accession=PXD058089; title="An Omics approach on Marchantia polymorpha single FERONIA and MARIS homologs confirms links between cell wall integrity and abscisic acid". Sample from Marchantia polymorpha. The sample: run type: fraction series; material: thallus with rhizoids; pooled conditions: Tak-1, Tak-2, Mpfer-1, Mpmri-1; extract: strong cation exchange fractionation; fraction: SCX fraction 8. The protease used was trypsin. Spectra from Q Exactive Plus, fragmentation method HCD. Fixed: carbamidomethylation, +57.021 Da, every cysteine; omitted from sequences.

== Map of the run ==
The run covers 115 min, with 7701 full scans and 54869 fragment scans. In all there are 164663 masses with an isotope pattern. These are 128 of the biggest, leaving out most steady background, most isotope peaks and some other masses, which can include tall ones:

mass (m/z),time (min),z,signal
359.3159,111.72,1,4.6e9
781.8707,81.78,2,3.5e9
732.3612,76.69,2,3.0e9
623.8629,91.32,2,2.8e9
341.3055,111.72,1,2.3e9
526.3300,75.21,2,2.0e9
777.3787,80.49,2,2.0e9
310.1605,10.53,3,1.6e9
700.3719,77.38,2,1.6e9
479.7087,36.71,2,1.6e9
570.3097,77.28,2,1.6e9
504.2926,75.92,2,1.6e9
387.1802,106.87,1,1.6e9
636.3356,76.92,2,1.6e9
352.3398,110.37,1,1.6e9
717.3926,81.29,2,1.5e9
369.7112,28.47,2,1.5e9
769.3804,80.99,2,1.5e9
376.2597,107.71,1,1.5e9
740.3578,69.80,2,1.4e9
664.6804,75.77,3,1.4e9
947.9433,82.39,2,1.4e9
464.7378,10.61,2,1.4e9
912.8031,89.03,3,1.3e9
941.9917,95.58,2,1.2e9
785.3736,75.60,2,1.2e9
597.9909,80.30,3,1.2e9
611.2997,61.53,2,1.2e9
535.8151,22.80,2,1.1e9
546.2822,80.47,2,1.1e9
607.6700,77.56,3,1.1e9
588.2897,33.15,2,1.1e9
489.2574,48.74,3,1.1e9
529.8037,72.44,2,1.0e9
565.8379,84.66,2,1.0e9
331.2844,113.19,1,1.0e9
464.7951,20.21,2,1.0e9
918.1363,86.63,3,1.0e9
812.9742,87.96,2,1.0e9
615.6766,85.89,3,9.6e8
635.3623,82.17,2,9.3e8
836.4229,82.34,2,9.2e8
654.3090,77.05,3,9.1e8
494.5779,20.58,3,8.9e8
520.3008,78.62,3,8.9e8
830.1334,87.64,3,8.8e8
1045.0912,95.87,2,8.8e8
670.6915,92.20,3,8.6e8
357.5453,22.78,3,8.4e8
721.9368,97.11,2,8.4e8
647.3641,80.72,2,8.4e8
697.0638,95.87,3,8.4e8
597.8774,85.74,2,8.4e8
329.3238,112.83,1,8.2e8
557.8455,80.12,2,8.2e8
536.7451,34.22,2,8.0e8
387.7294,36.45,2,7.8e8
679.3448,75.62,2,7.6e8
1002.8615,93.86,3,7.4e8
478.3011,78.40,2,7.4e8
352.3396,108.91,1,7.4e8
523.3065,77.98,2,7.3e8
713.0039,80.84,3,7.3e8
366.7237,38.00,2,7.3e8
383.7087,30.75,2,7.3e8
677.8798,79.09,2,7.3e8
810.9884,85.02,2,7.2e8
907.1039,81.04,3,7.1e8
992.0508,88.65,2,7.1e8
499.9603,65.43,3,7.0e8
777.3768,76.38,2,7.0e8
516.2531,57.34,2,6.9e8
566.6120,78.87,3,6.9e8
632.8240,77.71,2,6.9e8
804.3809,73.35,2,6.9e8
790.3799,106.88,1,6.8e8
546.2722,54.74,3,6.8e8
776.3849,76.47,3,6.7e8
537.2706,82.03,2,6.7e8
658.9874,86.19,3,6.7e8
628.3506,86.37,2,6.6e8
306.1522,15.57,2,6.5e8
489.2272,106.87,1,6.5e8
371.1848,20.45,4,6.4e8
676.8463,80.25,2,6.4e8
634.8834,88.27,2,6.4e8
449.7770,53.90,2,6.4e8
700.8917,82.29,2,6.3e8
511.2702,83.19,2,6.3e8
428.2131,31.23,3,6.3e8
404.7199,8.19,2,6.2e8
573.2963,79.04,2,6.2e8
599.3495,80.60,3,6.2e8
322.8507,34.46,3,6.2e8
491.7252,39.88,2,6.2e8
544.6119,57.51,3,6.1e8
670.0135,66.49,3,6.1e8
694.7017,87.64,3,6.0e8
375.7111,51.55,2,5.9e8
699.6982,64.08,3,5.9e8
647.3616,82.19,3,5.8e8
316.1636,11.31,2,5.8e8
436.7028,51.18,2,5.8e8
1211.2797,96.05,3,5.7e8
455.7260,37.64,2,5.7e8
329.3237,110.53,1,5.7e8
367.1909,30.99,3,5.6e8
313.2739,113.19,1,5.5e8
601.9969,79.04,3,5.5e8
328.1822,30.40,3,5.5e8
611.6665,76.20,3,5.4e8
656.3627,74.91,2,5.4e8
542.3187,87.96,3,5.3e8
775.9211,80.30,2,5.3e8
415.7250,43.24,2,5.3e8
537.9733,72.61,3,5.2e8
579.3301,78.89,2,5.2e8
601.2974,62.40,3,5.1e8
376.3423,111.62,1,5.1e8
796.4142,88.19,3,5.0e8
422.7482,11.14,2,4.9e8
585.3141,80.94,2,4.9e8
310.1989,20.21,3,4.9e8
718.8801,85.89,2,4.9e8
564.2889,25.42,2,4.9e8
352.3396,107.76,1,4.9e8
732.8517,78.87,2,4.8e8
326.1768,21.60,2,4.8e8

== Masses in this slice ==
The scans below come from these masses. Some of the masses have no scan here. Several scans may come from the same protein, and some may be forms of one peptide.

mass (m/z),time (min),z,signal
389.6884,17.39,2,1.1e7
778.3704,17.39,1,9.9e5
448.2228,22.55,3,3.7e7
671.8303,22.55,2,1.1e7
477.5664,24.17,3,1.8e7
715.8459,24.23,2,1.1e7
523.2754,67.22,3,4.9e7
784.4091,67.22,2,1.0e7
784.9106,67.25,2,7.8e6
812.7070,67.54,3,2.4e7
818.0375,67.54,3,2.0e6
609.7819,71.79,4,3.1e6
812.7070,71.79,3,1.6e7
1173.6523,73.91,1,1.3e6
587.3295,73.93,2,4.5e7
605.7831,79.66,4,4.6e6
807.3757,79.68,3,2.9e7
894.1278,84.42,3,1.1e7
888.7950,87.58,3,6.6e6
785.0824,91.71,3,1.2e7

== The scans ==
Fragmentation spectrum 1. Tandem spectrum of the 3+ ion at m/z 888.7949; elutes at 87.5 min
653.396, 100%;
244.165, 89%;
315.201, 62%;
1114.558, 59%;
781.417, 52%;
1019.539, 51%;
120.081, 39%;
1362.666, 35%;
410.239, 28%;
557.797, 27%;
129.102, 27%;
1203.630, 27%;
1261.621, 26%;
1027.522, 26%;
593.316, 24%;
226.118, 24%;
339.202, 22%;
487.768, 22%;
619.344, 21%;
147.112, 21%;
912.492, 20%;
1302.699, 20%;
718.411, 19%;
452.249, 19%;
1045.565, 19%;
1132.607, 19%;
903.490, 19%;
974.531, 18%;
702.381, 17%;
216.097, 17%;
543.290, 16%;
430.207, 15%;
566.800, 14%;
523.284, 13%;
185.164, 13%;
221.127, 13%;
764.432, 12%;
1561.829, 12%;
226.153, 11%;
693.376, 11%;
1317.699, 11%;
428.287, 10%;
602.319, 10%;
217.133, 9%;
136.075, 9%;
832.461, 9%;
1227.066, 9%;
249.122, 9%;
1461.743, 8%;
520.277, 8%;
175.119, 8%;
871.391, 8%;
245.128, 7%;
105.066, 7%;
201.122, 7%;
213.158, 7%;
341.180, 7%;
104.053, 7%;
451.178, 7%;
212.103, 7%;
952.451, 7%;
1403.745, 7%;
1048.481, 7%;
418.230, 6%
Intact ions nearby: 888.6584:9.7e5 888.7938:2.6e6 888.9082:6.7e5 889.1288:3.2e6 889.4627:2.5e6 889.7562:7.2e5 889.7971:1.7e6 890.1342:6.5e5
Proposed peptides:
#1 KYDLVVNAAASAVTFSDMQPQLAPK (99%)
Interpreted peaks: {"147.112": "y1 +K", "244.165": "y2 +P", "315.201": "y3 +A", "428.287": "y4 +L", "653.396": "y6 +PQ", "912.492": "y8 +MQ", "1027.522": "y9 +D", "1114.558": "y10 +S", "1261.621": "y11 +F", "1362.666": "y12 +T", "1461.743": "y13 +V", "520.277": "b4", "619.344": "b5 +V", "718.411": "b6 +V", "832.461": "b7 +N", "903.490": "b8 +A", "452.249": "b8(2+)", "974.531": "b9 +A", "487.768": "b9(2+)", "1045.565": "b10 +A", "523.284": "b10(2+)", "1132.607": "b11 +S", "566.800": "b11(2+)", "1203.630": "b12 +A", "602.319": "b12(2+)", "1302.699": "b13 +V", "1403.745": "b14 +T", "702.381": "b14(2+)", "129.102": "y1-H2O", "226.153": "y2-H2O", "764.432": "y7-NH3", "557.797": "b11-H2O(2+)", "593.316": "b12-H2O(2+)", "693.376": "b14-H2O(2+)", "185.164": "internal-LV-CO", "201.122": "internal-VT", "213.158": "internal-LV", "221.127": "internal-TF-CO", "226.118": "internal-QP", "249.122": "internal-TF", "339.202": "internal-PQL", "410.239": "internal-PQLA", "451.178": "internal-TFSD", "104.053": "Imm-M", "120.081": "Imm-F", "136.075": "Imm-Y"}

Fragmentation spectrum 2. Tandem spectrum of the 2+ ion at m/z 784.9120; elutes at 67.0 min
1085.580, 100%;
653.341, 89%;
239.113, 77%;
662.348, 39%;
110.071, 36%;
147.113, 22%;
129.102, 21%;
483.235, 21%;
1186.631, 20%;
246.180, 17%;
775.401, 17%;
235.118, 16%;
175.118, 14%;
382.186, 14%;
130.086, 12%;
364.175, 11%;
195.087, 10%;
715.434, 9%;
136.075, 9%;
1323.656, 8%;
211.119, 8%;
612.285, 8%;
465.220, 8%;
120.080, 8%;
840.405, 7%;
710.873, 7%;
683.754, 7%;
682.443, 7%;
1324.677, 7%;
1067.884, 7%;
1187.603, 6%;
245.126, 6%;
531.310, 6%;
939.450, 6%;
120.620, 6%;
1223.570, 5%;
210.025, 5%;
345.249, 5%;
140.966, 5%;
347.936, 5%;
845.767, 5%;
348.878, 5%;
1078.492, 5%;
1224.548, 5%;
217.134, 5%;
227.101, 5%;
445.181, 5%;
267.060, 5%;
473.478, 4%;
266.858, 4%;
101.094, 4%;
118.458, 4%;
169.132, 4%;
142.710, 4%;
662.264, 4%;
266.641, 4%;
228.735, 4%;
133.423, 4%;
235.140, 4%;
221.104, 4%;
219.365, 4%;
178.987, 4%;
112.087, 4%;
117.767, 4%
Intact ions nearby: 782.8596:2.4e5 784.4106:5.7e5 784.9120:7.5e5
Proposed peptides:
#1 FPHTPGTDIAGEVVK via the M+1 peak (99%)
Interpreted peaks: {"147.113": "y1 +K", "246.180": "y2 +V", "345.249": "y3 +V", "531.310": "y5 +GE", "715.434": "y7 +IA", "1085.580": "y11", "1186.631": "y12 +T", "662.348": "y13(2+) +H", "710.873": "y14(2+) +P", "245.126": "b2 +FP", "382.186": "b3 +H", "483.235": "b4 +T", "1223.570": "b12", "612.285": "b12(2+)", "129.102": "y1-H2O", "130.086": "y1-NH3", "653.341": "y13-H2O(2+)", "364.175": "b3-H2O", "465.220": "b4-H2O", "217.134": "a2", "775.401": "precursor-H2O(2+)", "211.119": "internal-HT-CO", "221.104": "internal-HT-H2O", "235.118": "internal-PH", "239.113": "internal-HT", "110.071": "Imm-H", "120.080": "Imm-F"}

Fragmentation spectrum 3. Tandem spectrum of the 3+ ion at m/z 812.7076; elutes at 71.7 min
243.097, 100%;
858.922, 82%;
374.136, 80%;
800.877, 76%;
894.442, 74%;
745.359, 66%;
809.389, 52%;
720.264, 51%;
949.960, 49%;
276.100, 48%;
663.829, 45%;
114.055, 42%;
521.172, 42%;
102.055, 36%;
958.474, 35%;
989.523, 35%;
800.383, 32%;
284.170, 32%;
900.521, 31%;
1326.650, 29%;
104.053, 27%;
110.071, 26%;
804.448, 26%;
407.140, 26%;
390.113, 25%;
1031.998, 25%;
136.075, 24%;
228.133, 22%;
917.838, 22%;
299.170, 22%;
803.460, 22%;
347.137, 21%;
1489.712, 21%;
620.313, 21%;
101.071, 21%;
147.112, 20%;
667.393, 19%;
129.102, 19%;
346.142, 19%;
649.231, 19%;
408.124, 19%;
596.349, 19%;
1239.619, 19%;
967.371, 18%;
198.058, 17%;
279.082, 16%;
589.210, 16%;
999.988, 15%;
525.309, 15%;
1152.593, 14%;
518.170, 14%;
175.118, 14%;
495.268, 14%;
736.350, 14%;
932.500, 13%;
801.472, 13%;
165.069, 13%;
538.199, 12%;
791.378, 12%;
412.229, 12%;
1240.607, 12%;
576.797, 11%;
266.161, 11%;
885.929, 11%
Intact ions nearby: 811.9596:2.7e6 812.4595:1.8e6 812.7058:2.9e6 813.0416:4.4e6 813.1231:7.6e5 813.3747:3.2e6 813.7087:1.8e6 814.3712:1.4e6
Proposed peptides:
#1 [Acetyl]-AEMM[Oxidation]QAVQYSSYGGAHAALQHK (99%)
Interpreted peaks: {"147.112": "y1 +K", "284.170": "y2 +H", "412.229": "y3 +Q", "525.309": "y4 +L", "596.349": "y5 +A", "667.393": "y6 +A", "804.448": "y7 +H", "932.500": "y9 +GA", "989.523": "y10 +G", "495.268": "y10(2+)", "1152.593": "y11 +Y", "576.797": "y11(2+)", "1239.619": "y12 +S", "620.313": "y12(2+)", "1326.650": "y13 +S", "663.829": "y13(2+)", "1489.712": "y14 +Y", "745.359": "y14(2+)", "809.389": "y15(2+) +Q", "858.922": "y16(2+) +V", "894.442": "y17(2+) +A", "958.474": "y18(2+) +Q", "1031.998": "y19(2+) +M[Oxidation]", "114.055": "b1 +[Acetyl]-A", "243.097": "b2 +E", "374.136": "b3 +M", "521.172": "b4 +M[Oxidation]", "649.231": "b5 +Q", "720.264": "b6 +A", "129.102": "y1-H2O", "266.161": "y2-H2O", "736.350": "y14-H2O(2+)", "800.383": "y15-H2O(2+)", "800.877": "y15-NH3(2+)", "885.929": "y17-NH3(2+)", "949.960": "y18-NH3(2+)", "999.988": "y19-CH4SO(2+)", "346.142": "a3", "228.133": "internal-VQ", "276.100": "internal-M[Oxidation]Q", "279.082": "internal-MM[Oxidation]", "299.170": "internal-QAV", "347.137": "internal-M[Oxidation]QA", "390.113": "internal-EMM[Oxidation]-H2O", "407.140": "internal-MM[Oxidation]Q", "408.124": "internal-EMM[Oxidation]", "101.071": "Imm-Q", "102.055": "Imm-E", "104.053": "Imm-M", "110.071": "Imm-H", "136.075": "Imm-Y"}

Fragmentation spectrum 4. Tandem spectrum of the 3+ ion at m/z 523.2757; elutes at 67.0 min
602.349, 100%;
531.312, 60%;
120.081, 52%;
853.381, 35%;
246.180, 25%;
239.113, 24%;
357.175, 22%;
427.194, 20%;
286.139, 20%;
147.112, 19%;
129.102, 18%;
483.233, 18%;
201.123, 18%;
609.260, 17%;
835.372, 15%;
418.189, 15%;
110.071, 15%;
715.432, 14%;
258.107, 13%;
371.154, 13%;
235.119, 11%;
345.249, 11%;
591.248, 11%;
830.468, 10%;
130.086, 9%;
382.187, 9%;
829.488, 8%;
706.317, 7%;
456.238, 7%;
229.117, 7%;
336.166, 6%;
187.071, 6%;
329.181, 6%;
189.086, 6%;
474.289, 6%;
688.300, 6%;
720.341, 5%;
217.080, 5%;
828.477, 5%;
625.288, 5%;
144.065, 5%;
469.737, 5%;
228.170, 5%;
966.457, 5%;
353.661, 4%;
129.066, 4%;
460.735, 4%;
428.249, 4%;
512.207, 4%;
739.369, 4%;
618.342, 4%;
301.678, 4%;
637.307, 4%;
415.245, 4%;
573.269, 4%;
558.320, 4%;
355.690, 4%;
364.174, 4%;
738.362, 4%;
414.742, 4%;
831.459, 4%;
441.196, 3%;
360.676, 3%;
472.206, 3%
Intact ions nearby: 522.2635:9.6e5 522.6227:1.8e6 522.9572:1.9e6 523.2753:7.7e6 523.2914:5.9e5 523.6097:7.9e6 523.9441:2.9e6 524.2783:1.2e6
Proposed peptides:
#1 FPHTPGTDIAGEVVK (99%)
Interpreted peaks: {"147.112": "y1 +K", "246.180": "y2 +V", "345.249": "y3 +V", "474.289": "y4 +E", "531.312": "y5 +G", "602.349": "y6 +A", "301.678": "y6(2+)", "715.432": "y7 +I", "382.187": "b3 +FPH", "483.233": "b4 +T", "637.307": "b6 +PG", "853.381": "b8 +TD", "427.194": "b8(2+)", "966.457": "b9 +I", "129.102": "y1-H2O", "130.086": "y1-NH3", "228.170": "y2-H2O", "364.174": "b3-H2O", "720.341": "b7-H2O", "360.676": "b7-H2O(2+)", "835.372": "b8-H2O", "418.189": "b8-H2O(2+)", "129.066": "internal-AG", "187.071": "internal-GE", "189.086": "internal-TD-CO", "201.123": "internal-DI-CO", "217.080": "internal-TD", "229.117": "internal-DI", "235.119": "internal-PH", "239.113": "internal-HT", "258.107": "internal-AGE", "286.139": "internal-GEV", "336.166": "internal-PHT", "357.175": "internal-TPGT", "371.154": "internal-PGTD", "110.071": "Imm-H", "120.081": "Imm-F"}

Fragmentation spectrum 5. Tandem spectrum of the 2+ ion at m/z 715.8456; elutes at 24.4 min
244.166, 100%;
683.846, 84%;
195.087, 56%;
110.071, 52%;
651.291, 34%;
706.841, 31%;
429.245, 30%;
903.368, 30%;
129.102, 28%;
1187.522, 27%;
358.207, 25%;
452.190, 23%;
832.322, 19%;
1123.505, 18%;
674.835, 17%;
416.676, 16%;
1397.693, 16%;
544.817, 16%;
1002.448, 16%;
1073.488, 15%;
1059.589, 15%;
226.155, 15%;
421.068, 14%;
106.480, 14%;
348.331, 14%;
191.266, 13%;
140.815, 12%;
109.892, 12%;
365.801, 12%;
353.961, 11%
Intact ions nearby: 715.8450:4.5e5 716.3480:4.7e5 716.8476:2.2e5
Proposed peptides:
#1 HGGAM[Oxidation]AQYAVANPK (90%)
Interpreted peaks: {"244.166": "y2 +PK", "358.207": "y3 +N", "429.245": "y4 +A", "195.087": "b2 +HG", "416.676": "b8(2+)", "903.368": "b9 +A", "452.190": "b9(2+)", "1002.448": "b10 +V", "1073.488": "b11 +A", "1187.522": "b12 +N", "129.102": "y1-H2O", "226.155": "y2-H2O", "683.846": "precursor-CH4SO(2+)", "706.841": "precursor-H2O(2+)", "110.071": "Imm-H"}

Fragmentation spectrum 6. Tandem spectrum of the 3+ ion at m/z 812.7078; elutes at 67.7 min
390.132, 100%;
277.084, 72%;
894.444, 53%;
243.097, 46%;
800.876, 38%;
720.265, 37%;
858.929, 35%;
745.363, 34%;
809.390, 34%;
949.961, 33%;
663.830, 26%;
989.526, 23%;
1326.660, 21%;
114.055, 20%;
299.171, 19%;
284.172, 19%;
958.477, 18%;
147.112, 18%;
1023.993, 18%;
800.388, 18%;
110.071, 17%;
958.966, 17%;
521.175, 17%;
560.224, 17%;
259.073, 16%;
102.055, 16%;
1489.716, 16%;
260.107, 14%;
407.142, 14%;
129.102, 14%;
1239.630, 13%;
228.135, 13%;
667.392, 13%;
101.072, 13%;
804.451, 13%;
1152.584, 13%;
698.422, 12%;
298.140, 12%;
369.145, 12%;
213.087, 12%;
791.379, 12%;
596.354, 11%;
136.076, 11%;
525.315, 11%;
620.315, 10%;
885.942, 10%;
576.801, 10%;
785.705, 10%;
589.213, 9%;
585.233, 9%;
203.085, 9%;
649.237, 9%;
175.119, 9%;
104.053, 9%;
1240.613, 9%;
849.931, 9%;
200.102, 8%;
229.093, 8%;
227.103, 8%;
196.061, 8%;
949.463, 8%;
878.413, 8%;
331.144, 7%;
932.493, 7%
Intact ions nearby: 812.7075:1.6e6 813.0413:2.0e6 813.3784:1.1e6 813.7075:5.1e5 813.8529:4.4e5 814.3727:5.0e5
Same precursor as scan 3, but 4 min earlier. A modification may sit on another residue here, which would move the fragments between the two sites. The peaks in common include scan 3's y13, y13(2+), y14, y14(2+), y15(2+), y16(2+), y17(2+) and y18(2+).
Proposed peptides:
#1 [Acetyl]-AEM[Oxidation]MQAVQYSSYGGAHAALQHK (99%)
Interpreted peaks: {"147.112": "y1 +K", "284.172": "y2 +H", "525.315": "y4 +LQ", "596.354": "y5 +A", "667.392": "y6 +A", "804.451": "y7 +H", "932.493": "y9 +GA", "989.526": "y10 +G", "1152.584": "y11 +Y", "576.801": "y11(2+)", "1239.630": "y12 +S", "620.315": "y12(2+)", "1326.660": "y13 +S", "663.830": "y13(2+)", "1489.716": "y14 +Y", "745.363": "y14(2+)", "809.390": "y15(2+) +Q", "858.929": "y16(2+) +V", "894.444": "y17(2+) +A", "958.477": "y18(2+) +Q", "1023.993": "y19(2+) +M", "114.055": "b1 +[Acetyl]-A", "243.097": "b2 +E", "390.132": "b3 +M[Oxidation]", "521.175": "b4 +M", "649.237": "b5 +Q", "720.265": "b6 +A", "129.102": "y1-H2O", "800.388": "y15-H2O(2+)", "800.876": "y15-NH3(2+)", "849.931": "y16-H2O(2+)", "885.942": "y17-NH3(2+)", "949.463": "y18-H2O(2+)", "949.961": "y18-NH3(2+)", "585.233": "b5-CH4SO", "791.379": "precursor-CH4SO(3+)", "200.102": "internal-QA", "228.135": "internal-VQ", "259.073": "internal-EM[Oxidation]-H2O", "260.107": "internal-MQ", "277.084": "internal-EM[Oxidation]", "299.171": "internal-QAV", "331.144": "internal-MQA", "407.142": "internal-M[Oxidation]MQ", "101.072": "Imm-Q", "102.055": "Imm-E", "104.053": "Imm-M", "110.071": "Imm-H", "136.076": "Imm-Y"}

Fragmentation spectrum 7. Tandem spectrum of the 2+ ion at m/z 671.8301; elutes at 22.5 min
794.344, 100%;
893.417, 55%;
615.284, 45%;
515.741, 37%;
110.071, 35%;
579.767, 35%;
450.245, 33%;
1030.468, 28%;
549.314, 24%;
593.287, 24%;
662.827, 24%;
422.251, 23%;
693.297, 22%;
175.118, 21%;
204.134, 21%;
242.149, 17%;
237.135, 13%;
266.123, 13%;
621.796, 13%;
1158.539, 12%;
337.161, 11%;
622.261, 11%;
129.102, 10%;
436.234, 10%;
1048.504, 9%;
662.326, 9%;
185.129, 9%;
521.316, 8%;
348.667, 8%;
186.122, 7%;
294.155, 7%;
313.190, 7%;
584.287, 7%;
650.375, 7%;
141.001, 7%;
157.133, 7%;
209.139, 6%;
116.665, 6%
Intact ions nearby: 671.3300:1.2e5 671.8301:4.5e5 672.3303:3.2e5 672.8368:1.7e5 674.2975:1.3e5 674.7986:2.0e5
Proposed peptides:
#1 IAGAHVTATCGER (99%)
Interpreted peaks: {"175.118": "y1 +R", "622.261": "y5", "693.297": "y6 +A", "794.344": "y7 +T", "893.417": "y8 +V", "1030.468": "y9 +H", "515.741": "y9(2+)", "1158.539": "y11 +GA", "579.767": "y11(2+)", "615.284": "y12(2+) +A", "185.129": "b2 +IA", "242.149": "b3 +G", "313.190": "b4 +A", "450.245": "b5 +H", "549.314": "b6 +V", "157.133": "a2", "422.251": "a5", "521.316": "a6", "662.827": "precursor-H2O(2+)", "209.139": "internal-HV-CO", "237.135": "internal-HV", "266.123": "internal-GAH", "337.161": "internal-AGAH", "110.071": "Imm-H"}

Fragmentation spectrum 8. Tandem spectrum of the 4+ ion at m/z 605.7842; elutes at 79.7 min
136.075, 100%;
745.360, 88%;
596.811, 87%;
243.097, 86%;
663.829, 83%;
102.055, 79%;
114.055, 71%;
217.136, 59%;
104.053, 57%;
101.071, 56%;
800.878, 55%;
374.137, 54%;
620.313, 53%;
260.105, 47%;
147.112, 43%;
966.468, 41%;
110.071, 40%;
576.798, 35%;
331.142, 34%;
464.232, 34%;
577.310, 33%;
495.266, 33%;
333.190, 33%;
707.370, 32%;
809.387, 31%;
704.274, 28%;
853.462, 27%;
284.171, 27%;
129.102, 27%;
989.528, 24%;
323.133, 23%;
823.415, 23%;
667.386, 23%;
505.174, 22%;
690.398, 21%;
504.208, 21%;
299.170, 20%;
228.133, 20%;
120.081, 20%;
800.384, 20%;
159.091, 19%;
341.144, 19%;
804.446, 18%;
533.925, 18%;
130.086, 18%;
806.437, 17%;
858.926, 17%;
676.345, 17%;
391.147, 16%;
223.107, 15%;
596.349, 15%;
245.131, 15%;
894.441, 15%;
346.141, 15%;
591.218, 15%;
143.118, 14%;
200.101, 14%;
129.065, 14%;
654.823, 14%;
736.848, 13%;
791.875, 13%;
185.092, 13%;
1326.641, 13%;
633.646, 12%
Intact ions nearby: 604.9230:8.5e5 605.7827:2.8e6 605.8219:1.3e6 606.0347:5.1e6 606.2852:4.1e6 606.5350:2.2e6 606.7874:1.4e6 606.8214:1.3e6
Against scan 3, this peptide measures about 15.99 Da lighter. Shared peaks include scan 3's y11(2+), y12(2+), y13, y13(2+), y14(2+), y15(2+), y16(2+) and y17(2+). Moved by the same mass: scan 3's b4 to 505.174, b6 to 704.274.
Proposed peptides:
#1 [Acetyl]-AEMMQAVQYSSYGGAHAALQHK (99%)
Interpreted peaks: {"147.112": "y1 +K", "284.171": "y2 +H", "596.349": "y5 +ALQ", "667.386": "y6 +A", "804.446": "y7 +H", "989.528": "y10 +GGA", "495.266": "y10(2+)", "576.798": "y11(2+) +Y", "620.313": "y12(2+) +S", "1326.641": "y13 +S", "663.829": "y13(2+)", "745.360": "y14(2+) +Y", "809.387": "y15(2+) +Q", "858.926": "y16(2+) +V", "894.441": "y17(2+) +A", "114.055": "b1 +[Acetyl]-A", "243.097": "b2 +E", "374.137": "b3 +M", "505.174": "b4 +M", "704.274": "b6 +QA", "129.102": "y1-H2O", "130.086": "y1-NH3", "654.823": "y13-H2O(2+)", "736.848": "y14-NH3(2+)", "800.384": "y15-H2O(2+)", "800.878": "y15-NH3(2+)", "346.141": "a3", "129.065": "internal-GA", "200.101": "internal-QA", "228.133": "internal-VQ", "260.105": "internal-MQ", "299.170": "internal-QAV", "331.142": "internal-MQA", "391.147": "internal-MMQ", "101.071": "Imm-Q", "102.055": "Imm-E", "104.053": "Imm-M", "110.071": "Imm-H", "136.075": "Imm-Y"}

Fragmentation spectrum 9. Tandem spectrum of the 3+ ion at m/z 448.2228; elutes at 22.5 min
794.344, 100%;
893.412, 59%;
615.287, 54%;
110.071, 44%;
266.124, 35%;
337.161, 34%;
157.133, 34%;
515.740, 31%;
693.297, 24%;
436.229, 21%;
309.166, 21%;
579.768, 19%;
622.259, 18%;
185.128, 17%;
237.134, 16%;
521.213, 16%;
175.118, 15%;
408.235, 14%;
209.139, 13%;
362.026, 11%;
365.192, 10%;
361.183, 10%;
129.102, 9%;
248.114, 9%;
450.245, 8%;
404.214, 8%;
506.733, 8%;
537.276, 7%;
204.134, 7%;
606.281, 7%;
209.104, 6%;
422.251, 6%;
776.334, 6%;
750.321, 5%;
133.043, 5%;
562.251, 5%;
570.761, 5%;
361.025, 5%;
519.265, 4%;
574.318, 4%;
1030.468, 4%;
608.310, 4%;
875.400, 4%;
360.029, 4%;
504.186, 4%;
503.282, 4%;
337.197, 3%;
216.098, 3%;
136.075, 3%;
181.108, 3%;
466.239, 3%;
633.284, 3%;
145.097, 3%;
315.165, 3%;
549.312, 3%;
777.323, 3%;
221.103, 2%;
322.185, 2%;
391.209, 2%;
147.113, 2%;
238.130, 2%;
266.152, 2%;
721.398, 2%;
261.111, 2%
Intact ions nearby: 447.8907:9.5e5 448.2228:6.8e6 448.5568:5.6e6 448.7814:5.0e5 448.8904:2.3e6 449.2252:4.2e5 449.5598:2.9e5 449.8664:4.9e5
The same neutral mass as scan 7, in a different charge state and at about the same time. The peaks in common include scan 7's y5, y6, y7, y8, y9, y9(2+), y11(2+) and y12(2+).
Proposed peptides:
#1 IAGAHVTATCGER (99%)
Interpreted peaks: {"175.118": "y1 +R", "361.183": "y3 +GE", "521.213": "y4 +C", "261.111": "y4(2+)", "622.259": "y5 +T", "693.297": "y6 +A", "794.344": "y7 +T", "893.412": "y8 +V", "1030.468": "y9 +H", "515.740": "y9(2+)", "579.768": "y11(2+) +GA", "615.287": "y12(2+) +A", "185.128": "b2 +IA", "450.245": "b5 +GAH", "549.312": "b6 +V", "721.398": "b8 +TA", "504.186": "y4-NH3", "776.334": "y7-H2O", "777.323": "y7-NH3", "875.400": "y8-H2O", "506.733": "y9-H2O(2+)", "570.761": "y11-H2O(2+)", "606.281": "y12-H2O(2+)", "266.152": "b6-H2O(2+)", "157.133": "a2", "422.251": "a5", "181.108": "internal-AH-CO", "209.104": "internal-AH", "209.139": "internal-HV-CO", "237.134": "internal-HV", "266.124": "internal-GAH", "337.161": "internal-AGAH", "365.192": "internal-GAHV", "110.071": "Imm-H", "133.043": "Imm-C(cam)"}

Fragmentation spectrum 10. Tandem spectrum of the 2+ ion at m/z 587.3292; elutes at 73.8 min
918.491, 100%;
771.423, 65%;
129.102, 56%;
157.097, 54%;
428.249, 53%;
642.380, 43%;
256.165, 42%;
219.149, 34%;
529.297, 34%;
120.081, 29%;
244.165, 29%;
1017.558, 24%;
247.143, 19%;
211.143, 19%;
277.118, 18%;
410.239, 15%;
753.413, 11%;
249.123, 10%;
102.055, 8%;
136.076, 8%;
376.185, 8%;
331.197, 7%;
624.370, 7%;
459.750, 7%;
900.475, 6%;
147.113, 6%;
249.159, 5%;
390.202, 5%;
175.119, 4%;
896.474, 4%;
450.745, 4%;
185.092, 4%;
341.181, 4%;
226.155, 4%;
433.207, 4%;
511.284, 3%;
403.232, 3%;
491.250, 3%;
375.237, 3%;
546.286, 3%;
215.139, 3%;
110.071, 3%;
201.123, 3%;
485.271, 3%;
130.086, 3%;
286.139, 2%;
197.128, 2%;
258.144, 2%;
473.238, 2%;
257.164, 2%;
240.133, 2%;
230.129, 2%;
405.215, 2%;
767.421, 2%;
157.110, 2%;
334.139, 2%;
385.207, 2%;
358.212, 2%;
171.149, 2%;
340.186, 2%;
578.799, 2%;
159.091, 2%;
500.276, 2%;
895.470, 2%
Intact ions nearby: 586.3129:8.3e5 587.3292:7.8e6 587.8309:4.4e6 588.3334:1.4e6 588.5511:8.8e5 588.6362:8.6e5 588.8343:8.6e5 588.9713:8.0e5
Proposed peptides:
#1 GVVFELTPSPK (99%)
Interpreted peaks: {"147.113": "y1 +K", "244.165": "y2 +P", "331.197": "y3 +S", "428.249": "y4 +P", "529.297": "y5 +T", "642.380": "y6 +L", "771.423": "y7 +E", "918.491": "y8 +F", "459.750": "y8(2+)", "1017.558": "y9 +V", "157.097": "b2 +GV", "256.165": "b3 +V", "403.232": "b4 +F", "130.086": "y1-NH3", "226.155": "y2-H2O", "410.239": "y4-H2O", "511.284": "y5-H2O", "624.370": "y6-H2O", "753.413": "y7-H2O", "900.475": "y8-H2O", "450.745": "y8-H2O(2+)", "500.276": "y9-H2O(2+)", "129.102": "a2", "375.237": "a4", "185.092": "internal-PS", "197.128": "internal-LT-H2O", "215.139": "internal-LT", "219.149": "internal-VF-CO", "247.143": "internal-VF", "249.123": "internal-FE-CO", "277.118": "internal-FE", "286.139": "internal-TPS", "376.185": "internal-VFE", "390.202": "internal-FEL", "491.250": "internal-FELT", "102.055": "Imm-E", "120.081": "Imm-F"}

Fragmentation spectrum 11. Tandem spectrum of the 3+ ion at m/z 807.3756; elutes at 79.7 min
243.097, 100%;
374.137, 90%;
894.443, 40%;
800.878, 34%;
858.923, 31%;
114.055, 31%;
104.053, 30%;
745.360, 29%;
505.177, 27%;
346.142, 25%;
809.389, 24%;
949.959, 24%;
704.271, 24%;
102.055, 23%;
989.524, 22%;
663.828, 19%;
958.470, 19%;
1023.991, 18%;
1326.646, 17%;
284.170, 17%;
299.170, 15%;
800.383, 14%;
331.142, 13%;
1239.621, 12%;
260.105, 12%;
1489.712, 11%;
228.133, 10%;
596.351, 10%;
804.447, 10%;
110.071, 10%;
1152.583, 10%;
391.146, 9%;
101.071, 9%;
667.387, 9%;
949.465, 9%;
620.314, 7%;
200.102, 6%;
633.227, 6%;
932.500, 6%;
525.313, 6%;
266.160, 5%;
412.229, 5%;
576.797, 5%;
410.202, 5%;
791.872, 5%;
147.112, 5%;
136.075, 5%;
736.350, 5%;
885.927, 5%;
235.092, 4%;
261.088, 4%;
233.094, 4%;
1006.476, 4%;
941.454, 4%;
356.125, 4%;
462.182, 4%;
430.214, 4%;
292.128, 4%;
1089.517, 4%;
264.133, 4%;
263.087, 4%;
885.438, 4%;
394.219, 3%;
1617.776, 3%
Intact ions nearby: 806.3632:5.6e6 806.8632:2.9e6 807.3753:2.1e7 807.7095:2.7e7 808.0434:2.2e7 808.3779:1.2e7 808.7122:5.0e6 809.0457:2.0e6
The same neutral mass as scan 8, at another charge and at about the same time. The peaks in common include scan 8's y11(2+), y12(2+), y13, y13(2+), y14(2+), y15(2+), y16(2+) and y17(2+).
Proposed peptides:
#1 [Acetyl]-AEMMQAVQYSSYGGAHAALQHK (99%)
Interpreted peaks: {"147.112": "y1 +K", "284.170": "y2 +H", "412.229": "y3 +Q", "525.313": "y4 +L", "596.351": "y5 +A", "667.387": "y6 +A", "804.447": "y7 +H", "932.500": "y9 +GA", "989.524": "y10 +G", "1152.583": "y11 +Y", "576.797": "y11(2+)", "1239.621": "y12 +S", "620.314": "y12(2+)", "1326.646": "y13 +S", "663.828": "y13(2+)", "1489.712": "y14 +Y", "745.360": "y14(2+)", "1617.776": "y15 +Q", "809.389": "y15(2+)", "858.923": "y16(2+) +V", "894.443": "y17(2+) +A", "958.470": "y18(2+) +Q", "1023.991": "y19(2+) +M", "1089.517": "y20(2+) +M", "114.055": "b1 +[Acetyl]-A", "243.097": "b2 +E", "374.137": "b3 +M", "505.177": "b4 +M", "704.271": "b6 +QA", "266.160": "y2-H2O", "394.219": "y3-H2O", "736.350": "y14-H2O(2+)", "800.383": "y15-H2O(2+)", "800.878": "y15-NH3(2+)", "885.438": "y17-H2O(2+)", "885.927": "y17-NH3(2+)", "949.465": "y18-H2O(2+)", "949.959": "y18-NH3(2+)", "356.125": "b3-H2O", "346.142": "a3", "200.102": "internal-QA", "228.133": "internal-VQ", "233.094": "internal-EM-CO", "235.092": "internal-MM-CO", "260.105": "internal-MQ", "261.088": "internal-EM", "263.087": "internal-MM", "264.133": "internal-QY-CO", "292.128": "internal-QY", "299.170": "internal-QAV", "331.142": "internal-MQA", "391.146": "internal-MMQ", "462.182": "internal-MMQA", "101.071": "Imm-Q", "102.055": "Imm-E", "104.053": "Imm-M", "110.071": "Imm-H", "136.075": "Imm-Y"}

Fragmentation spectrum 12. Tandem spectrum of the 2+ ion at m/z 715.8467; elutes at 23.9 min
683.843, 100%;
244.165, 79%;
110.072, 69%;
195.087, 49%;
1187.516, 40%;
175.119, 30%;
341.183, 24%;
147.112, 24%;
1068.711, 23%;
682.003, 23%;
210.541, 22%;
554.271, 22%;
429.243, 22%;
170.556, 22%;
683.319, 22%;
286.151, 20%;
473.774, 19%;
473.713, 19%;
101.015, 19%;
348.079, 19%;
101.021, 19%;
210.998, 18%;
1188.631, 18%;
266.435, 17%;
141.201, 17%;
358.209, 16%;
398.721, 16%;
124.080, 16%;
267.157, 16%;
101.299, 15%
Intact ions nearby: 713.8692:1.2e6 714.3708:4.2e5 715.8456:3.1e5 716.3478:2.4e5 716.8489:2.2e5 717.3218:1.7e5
The same precursor as scan 5. Recurring here: scan 5's b2, b12, y2, y3 and y4.
Proposed peptides:
#1 HGGAM[Oxidation]AQYAVANPK (90%)
Interpreted peaks: {"147.112": "y1 +K", "244.165": "y2 +P", "358.209": "y3 +N", "429.243": "y4 +A", "195.087": "b2 +HG", "1187.516": "b12", "341.183": "y3-NH3", "683.843": "precursor-CH4SO(2+)", "110.072": "Imm-H"}

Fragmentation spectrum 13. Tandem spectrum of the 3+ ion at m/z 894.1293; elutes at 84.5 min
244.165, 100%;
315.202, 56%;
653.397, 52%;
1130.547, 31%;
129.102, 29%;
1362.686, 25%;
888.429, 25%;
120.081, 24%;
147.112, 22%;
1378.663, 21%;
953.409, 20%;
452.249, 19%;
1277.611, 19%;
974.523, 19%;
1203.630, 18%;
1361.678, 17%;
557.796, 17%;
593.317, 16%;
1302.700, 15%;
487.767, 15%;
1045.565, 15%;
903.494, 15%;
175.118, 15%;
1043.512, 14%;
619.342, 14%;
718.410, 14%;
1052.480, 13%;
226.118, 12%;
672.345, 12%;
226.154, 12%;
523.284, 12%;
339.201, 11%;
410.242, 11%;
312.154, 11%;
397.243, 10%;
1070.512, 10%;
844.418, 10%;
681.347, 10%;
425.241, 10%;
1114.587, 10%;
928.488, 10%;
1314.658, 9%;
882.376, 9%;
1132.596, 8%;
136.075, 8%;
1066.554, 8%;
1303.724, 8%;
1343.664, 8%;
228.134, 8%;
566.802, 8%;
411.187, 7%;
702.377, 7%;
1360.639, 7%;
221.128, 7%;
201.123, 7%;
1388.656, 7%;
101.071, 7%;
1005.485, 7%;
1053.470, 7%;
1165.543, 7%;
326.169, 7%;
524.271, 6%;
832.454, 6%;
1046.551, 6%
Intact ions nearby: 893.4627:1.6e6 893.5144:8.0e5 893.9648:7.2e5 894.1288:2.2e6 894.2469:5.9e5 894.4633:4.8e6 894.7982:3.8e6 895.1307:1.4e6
Relative to scan 1, this peptide measures about 16.00 Da heavier. The peaks in common include that scan's b11(2+), b12, b13, b14(2+), y1, y2, y3 and y6. Shifted by that mass: that scan's y8 to 928.488, y9 to 1043.512, y10 to 1130.547, y11 to 1277.611, y12 to 1378.663.
Proposed peptides:
#1 KYDLVVNAAASAVTFSDM[Oxidation]QPQLAPK (99%)
Interpreted peaks: {"147.112": "y1 +K", "244.165": "y2 +P", "315.202": "y3 +A", "653.397": "y6 +PQL", "928.488": "y8 +M[Oxidation]Q", "1043.512": "y9 +D", "1130.547": "y10 +S", "1277.611": "y11 +F", "1378.663": "y12 +T", "619.342": "b5", "718.410": "b6 +V", "832.454": "b7 +N", "903.494": "b8 +A", "452.249": "b8(2+)", "974.523": "b9 +A", "487.767": "b9(2+)", "1045.565": "b10 +A", "523.284": "b10(2+)", "1132.596": "b11 +S", "566.802": "b11(2+)", "1203.630": "b12 +A", "1302.700": "b13 +V", "702.377": "b14(2+) +T", "129.102": "y1-H2O", "226.154": "y2-H2O", "1066.554": "y10-CH4SO", "1314.658": "y12-CH4SO", "1114.587": "b11-H2O", "557.796": "b11-H2O(2+)", "593.317": "b12-H2O(2+)", "1005.485": "b19-H2O(2+)", "201.123": "internal-VT", "226.118": "internal-QP", "339.201": "internal-PQL", "101.071": "Imm-Q", "120.081": "Imm-F", "136.075": "Imm-Y"}

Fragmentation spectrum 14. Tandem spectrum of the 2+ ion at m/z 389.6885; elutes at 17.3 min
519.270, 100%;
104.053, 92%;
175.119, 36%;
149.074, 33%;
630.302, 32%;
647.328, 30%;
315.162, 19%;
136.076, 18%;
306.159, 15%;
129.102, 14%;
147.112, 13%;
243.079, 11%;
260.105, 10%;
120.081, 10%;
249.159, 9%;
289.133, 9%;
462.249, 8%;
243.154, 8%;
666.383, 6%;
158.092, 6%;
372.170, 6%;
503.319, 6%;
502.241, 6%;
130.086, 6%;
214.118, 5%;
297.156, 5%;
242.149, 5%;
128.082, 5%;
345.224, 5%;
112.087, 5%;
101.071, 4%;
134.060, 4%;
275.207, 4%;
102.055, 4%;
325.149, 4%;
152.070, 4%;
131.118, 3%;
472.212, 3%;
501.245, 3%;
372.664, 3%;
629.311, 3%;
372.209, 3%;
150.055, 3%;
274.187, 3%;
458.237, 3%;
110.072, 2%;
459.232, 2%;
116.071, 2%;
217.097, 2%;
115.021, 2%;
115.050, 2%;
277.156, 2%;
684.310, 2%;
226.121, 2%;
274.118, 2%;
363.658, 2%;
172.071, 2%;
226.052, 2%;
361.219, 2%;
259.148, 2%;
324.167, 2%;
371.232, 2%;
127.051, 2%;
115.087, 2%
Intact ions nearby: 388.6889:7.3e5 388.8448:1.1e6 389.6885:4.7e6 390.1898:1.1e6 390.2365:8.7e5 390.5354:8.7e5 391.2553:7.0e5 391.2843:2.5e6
Proposed peptides:
#1 MQGGVMR (98%)
Interpreted peaks: {"175.119": "y1 +R", "306.159": "y2 +M", "462.249": "y4 +GV", "519.270": "y5 +G", "647.328": "y6 +Q", "324.167": "y6(2+)", "260.105": "b2 +MQ", "158.092": "y1-NH3", "502.241": "y5-NH3", "630.302": "y6-NH3", "243.079": "b2-NH3", "289.133": "a3", "115.050": "internal-GG", "214.118": "internal-GGV", "101.071": "Imm-Q", "104.053": "Imm-M", "112.087": "Imm-R-NH3"}

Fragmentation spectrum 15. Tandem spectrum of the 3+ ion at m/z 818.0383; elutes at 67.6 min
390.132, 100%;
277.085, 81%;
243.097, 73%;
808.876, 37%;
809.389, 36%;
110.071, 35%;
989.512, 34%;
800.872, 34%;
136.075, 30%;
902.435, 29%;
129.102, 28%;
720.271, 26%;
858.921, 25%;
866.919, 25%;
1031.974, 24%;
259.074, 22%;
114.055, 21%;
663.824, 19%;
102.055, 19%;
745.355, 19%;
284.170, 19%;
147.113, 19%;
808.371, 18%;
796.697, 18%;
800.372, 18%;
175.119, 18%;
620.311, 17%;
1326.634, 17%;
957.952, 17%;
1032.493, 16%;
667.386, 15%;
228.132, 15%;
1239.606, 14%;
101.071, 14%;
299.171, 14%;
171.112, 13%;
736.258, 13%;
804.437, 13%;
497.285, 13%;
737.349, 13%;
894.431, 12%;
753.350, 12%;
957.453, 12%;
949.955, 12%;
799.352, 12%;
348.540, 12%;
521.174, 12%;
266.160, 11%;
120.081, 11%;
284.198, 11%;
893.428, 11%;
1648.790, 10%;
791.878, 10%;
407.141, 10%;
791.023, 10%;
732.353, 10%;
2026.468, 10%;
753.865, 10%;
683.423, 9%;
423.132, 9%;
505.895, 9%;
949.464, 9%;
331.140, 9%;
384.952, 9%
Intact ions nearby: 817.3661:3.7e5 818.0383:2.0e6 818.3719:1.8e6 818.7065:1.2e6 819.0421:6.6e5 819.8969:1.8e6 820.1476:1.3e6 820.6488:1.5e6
Relative to scan 6, the neutral mass is about 15.99 Da heavier. The peaks in common include scan 6's y12, y12(2+), y13, y13(2+), y14(2+), y15(2+), y16(2+) and y17(2+). Moved by the same mass, divided by the ion's charge: scan 6's b6 to 736.258, y19(2+) to 1031.974.
Proposed peptides:
#1 [Acetyl]-AEM[Oxidation]M[Oxidation]QAVQYSSYGGAHAALQHK (99%)
Interpreted peaks: {"147.113": "y1 +K", "284.170": "y2 +H", "667.386": "y6", "804.437": "y7 +H", "989.512": "y10 +GGA", "1239.606": "y12 +SY", "620.311": "y12(2+)", "1326.634": "y13 +S", "663.824": "y13(2+)", "745.355": "y14(2+) +Y", "809.389": "y15(2+) +Q", "858.921": "y16(2+) +V", "894.431": "y17(2+) +A", "1031.974": "y19(2+) +M[Oxidation]Q", "114.055": "b1 +[Acetyl]-A", "243.097": "b2 +E", "390.132": "b3 +M[Oxidation]", "736.258": "b6 +M[Oxidation]QA", "129.102": "y1-H2O", "266.160": "y2-H2O", "800.372": "y15-H2O(2+)", "800.872": "y15-NH3(2+)", "949.464": "y18-H2O(2+)", "949.955": "y18-NH3(2+)", "796.697": "precursor-CH4SO(3+)", "171.112": "internal-AV", "228.132": "internal-VQ", "259.074": "internal-EM[Oxidation]-H2O", "277.085": "internal-EM[Oxidation]", "299.171": "internal-QAV", "423.132": "internal-M[Oxidation]M[Oxidation]Q", "101.071": "Imm-Q", "102.055": "Imm-E", "110.071": "Imm-H", "136.075": "Imm-Y"}

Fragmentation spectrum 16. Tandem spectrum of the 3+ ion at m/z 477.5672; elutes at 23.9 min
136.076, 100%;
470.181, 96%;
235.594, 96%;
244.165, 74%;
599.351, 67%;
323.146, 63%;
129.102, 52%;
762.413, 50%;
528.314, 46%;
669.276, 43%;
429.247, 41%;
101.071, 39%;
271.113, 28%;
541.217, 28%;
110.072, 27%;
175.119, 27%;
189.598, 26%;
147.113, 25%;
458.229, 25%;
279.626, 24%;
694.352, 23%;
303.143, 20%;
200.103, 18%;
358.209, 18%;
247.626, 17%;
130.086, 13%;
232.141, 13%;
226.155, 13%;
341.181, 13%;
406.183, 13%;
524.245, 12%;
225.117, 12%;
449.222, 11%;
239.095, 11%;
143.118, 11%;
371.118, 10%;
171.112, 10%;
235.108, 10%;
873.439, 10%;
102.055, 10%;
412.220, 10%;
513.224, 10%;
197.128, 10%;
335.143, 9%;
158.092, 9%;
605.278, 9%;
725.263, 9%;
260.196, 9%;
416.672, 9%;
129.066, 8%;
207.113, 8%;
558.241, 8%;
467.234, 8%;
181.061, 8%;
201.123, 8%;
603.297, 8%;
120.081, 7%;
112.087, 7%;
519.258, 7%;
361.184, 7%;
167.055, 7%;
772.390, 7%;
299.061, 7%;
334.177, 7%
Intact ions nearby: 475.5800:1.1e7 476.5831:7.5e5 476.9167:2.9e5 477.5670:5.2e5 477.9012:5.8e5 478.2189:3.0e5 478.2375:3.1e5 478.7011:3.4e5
The same neutral mass as scan 12, in a different charge state and at about the same time. Recurring here: scan 12's y1, y2, y3 and y4.
Proposed peptides:
#1 HGGAM[Oxidation]AQYAVANPK (99%)
Interpreted peaks: {"147.113": "y1 +K", "244.165": "y2 +P", "358.209": "y3 +N", "429.247": "y4 +A", "528.314": "y5 +V", "599.351": "y6 +A", "762.413": "y7 +Y", "323.146": "b4", "470.181": "b5 +M[Oxidation]", "235.594": "b5(2+)", "541.217": "b6 +A", "271.113": "b6(2+)", "669.276": "b7 +Q", "335.143": "b7(2+)", "416.672": "b8(2+) +Y", "129.102": "y1-H2O", "130.086": "y1-NH3", "226.155": "y2-H2O", "341.181": "y3-NH3", "412.220": "y4-NH3", "873.439": "y8-NH3", "406.183": "b5-CH4SO", "605.278": "b7-CH4SO", "513.224": "a6", "129.066": "internal-GA", "143.118": "internal-AV-CO", "171.112": "internal-AV", "200.103": "internal-AQ", "207.113": "internal-YA-CO", "235.108": "internal-YA", "334.177": "internal-YAV", "101.071": "Imm-Q", "110.072": "Imm-H", "136.076": "Imm-Y"}

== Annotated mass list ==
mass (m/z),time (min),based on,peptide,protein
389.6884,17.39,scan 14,MQGGVMR,Enoyl reductase (ER) domain-containing protein (A0AAF6AS94)
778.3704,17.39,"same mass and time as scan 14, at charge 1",MQGGVMR,Enoyl reductase (ER) domain-containing protein (A0AAF6AS94)
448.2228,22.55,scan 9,IAGAHVTATCGER,Enoyl reductase (ER) domain-containing protein (A0AAF6AS94)
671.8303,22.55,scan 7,IAGAHVTATCGER,Enoyl reductase (ER) domain-containing protein (A0AAF6AS94)
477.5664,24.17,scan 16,HGGAM[Oxidation]AQYAVANPK,Enoyl reductase (ER) domain-containing protein (A0AAF6AS94)
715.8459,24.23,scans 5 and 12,HGGAM[Oxidation]AQYAVANPK,Enoyl reductase (ER) domain-containing protein (A0AAF6AS94)
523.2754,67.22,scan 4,FPHTPGTDIAGEVVK,Enoyl reductase (ER) domain-containing protein (A0AAF6AS94)
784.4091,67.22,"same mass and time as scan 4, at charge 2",FPHTPGTDIAGEVVK,Enoyl reductase (ER) domain-containing protein (A0AAF6AS94)
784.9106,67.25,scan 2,FPHTPGTDIAGEVVK via the M+1 peak,Enoyl reductase (ER) domain-containing protein (A0AAF6AS94)
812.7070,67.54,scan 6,[Acetyl]-AEM[Oxidation]MQAVQYSSYGGAHAALQHK,Enoyl reductase (ER) domain-containing protein (A0AAF6AS94)
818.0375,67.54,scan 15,[Acetyl]-AEM[Oxidation]M[Oxidation]QAVQYSSYGGAHAALQHK,Enoyl reductase (ER) domain-containing protein (A0AAF6AS94)
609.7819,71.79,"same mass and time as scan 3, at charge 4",[Acetyl]-AEMM[Oxidation]QAVQYSSYGGAHAALQHK,Enoyl reductase (ER) domain-containing protein (A0AAF6AS94)
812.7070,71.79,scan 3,[Acetyl]-AEMM[Oxidation]QAVQYSSYGGAHAALQHK,Enoyl reductase (ER) domain-containing protein (A0AAF6AS94)
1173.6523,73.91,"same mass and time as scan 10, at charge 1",GVVFELTPSPK,Enoyl reductase (ER) domain-containing protein (A0AAF6AS94)
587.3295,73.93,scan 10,GVVFELTPSPK,Enoyl reductase (ER) domain-containing protein (A0AAF6AS94)
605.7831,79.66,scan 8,[Acetyl]-AEMMQAVQYSSYGGAHAALQHK,Enoyl reductase (ER) domain-containing protein (A0AAF6AS94)
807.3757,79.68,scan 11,[Acetyl]-AEMMQAVQYSSYGGAHAALQHK,Enoyl reductase (ER) domain-containing protein (A0AAF6AS94)
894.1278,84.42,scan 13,KYDLVVNAAASAVTFSDM[Oxidation]QPQLAPK,Enoyl reductase (ER) domain-containing protein (A0AAF6AS94)
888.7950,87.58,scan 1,KYDLVVNAAASAVTFSDMQPQLAPK,Enoyl reductase (ER) domain-containing protein (A0AAF6AS94)
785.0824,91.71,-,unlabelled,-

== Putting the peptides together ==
- Scans 1, 2, 3, 4, 5, 6, 7, 8, 9, 10, 11, 12, 13, 14, 15 and 16: 7 peptides of Enoyl reductase (ER) domain-containing protein (Mp_1g20380, A0AAF6AS94). These scans cover residues 2-23, 51-57, 64-78, 100-113, 175-187 and 218-253 of its 330 residues.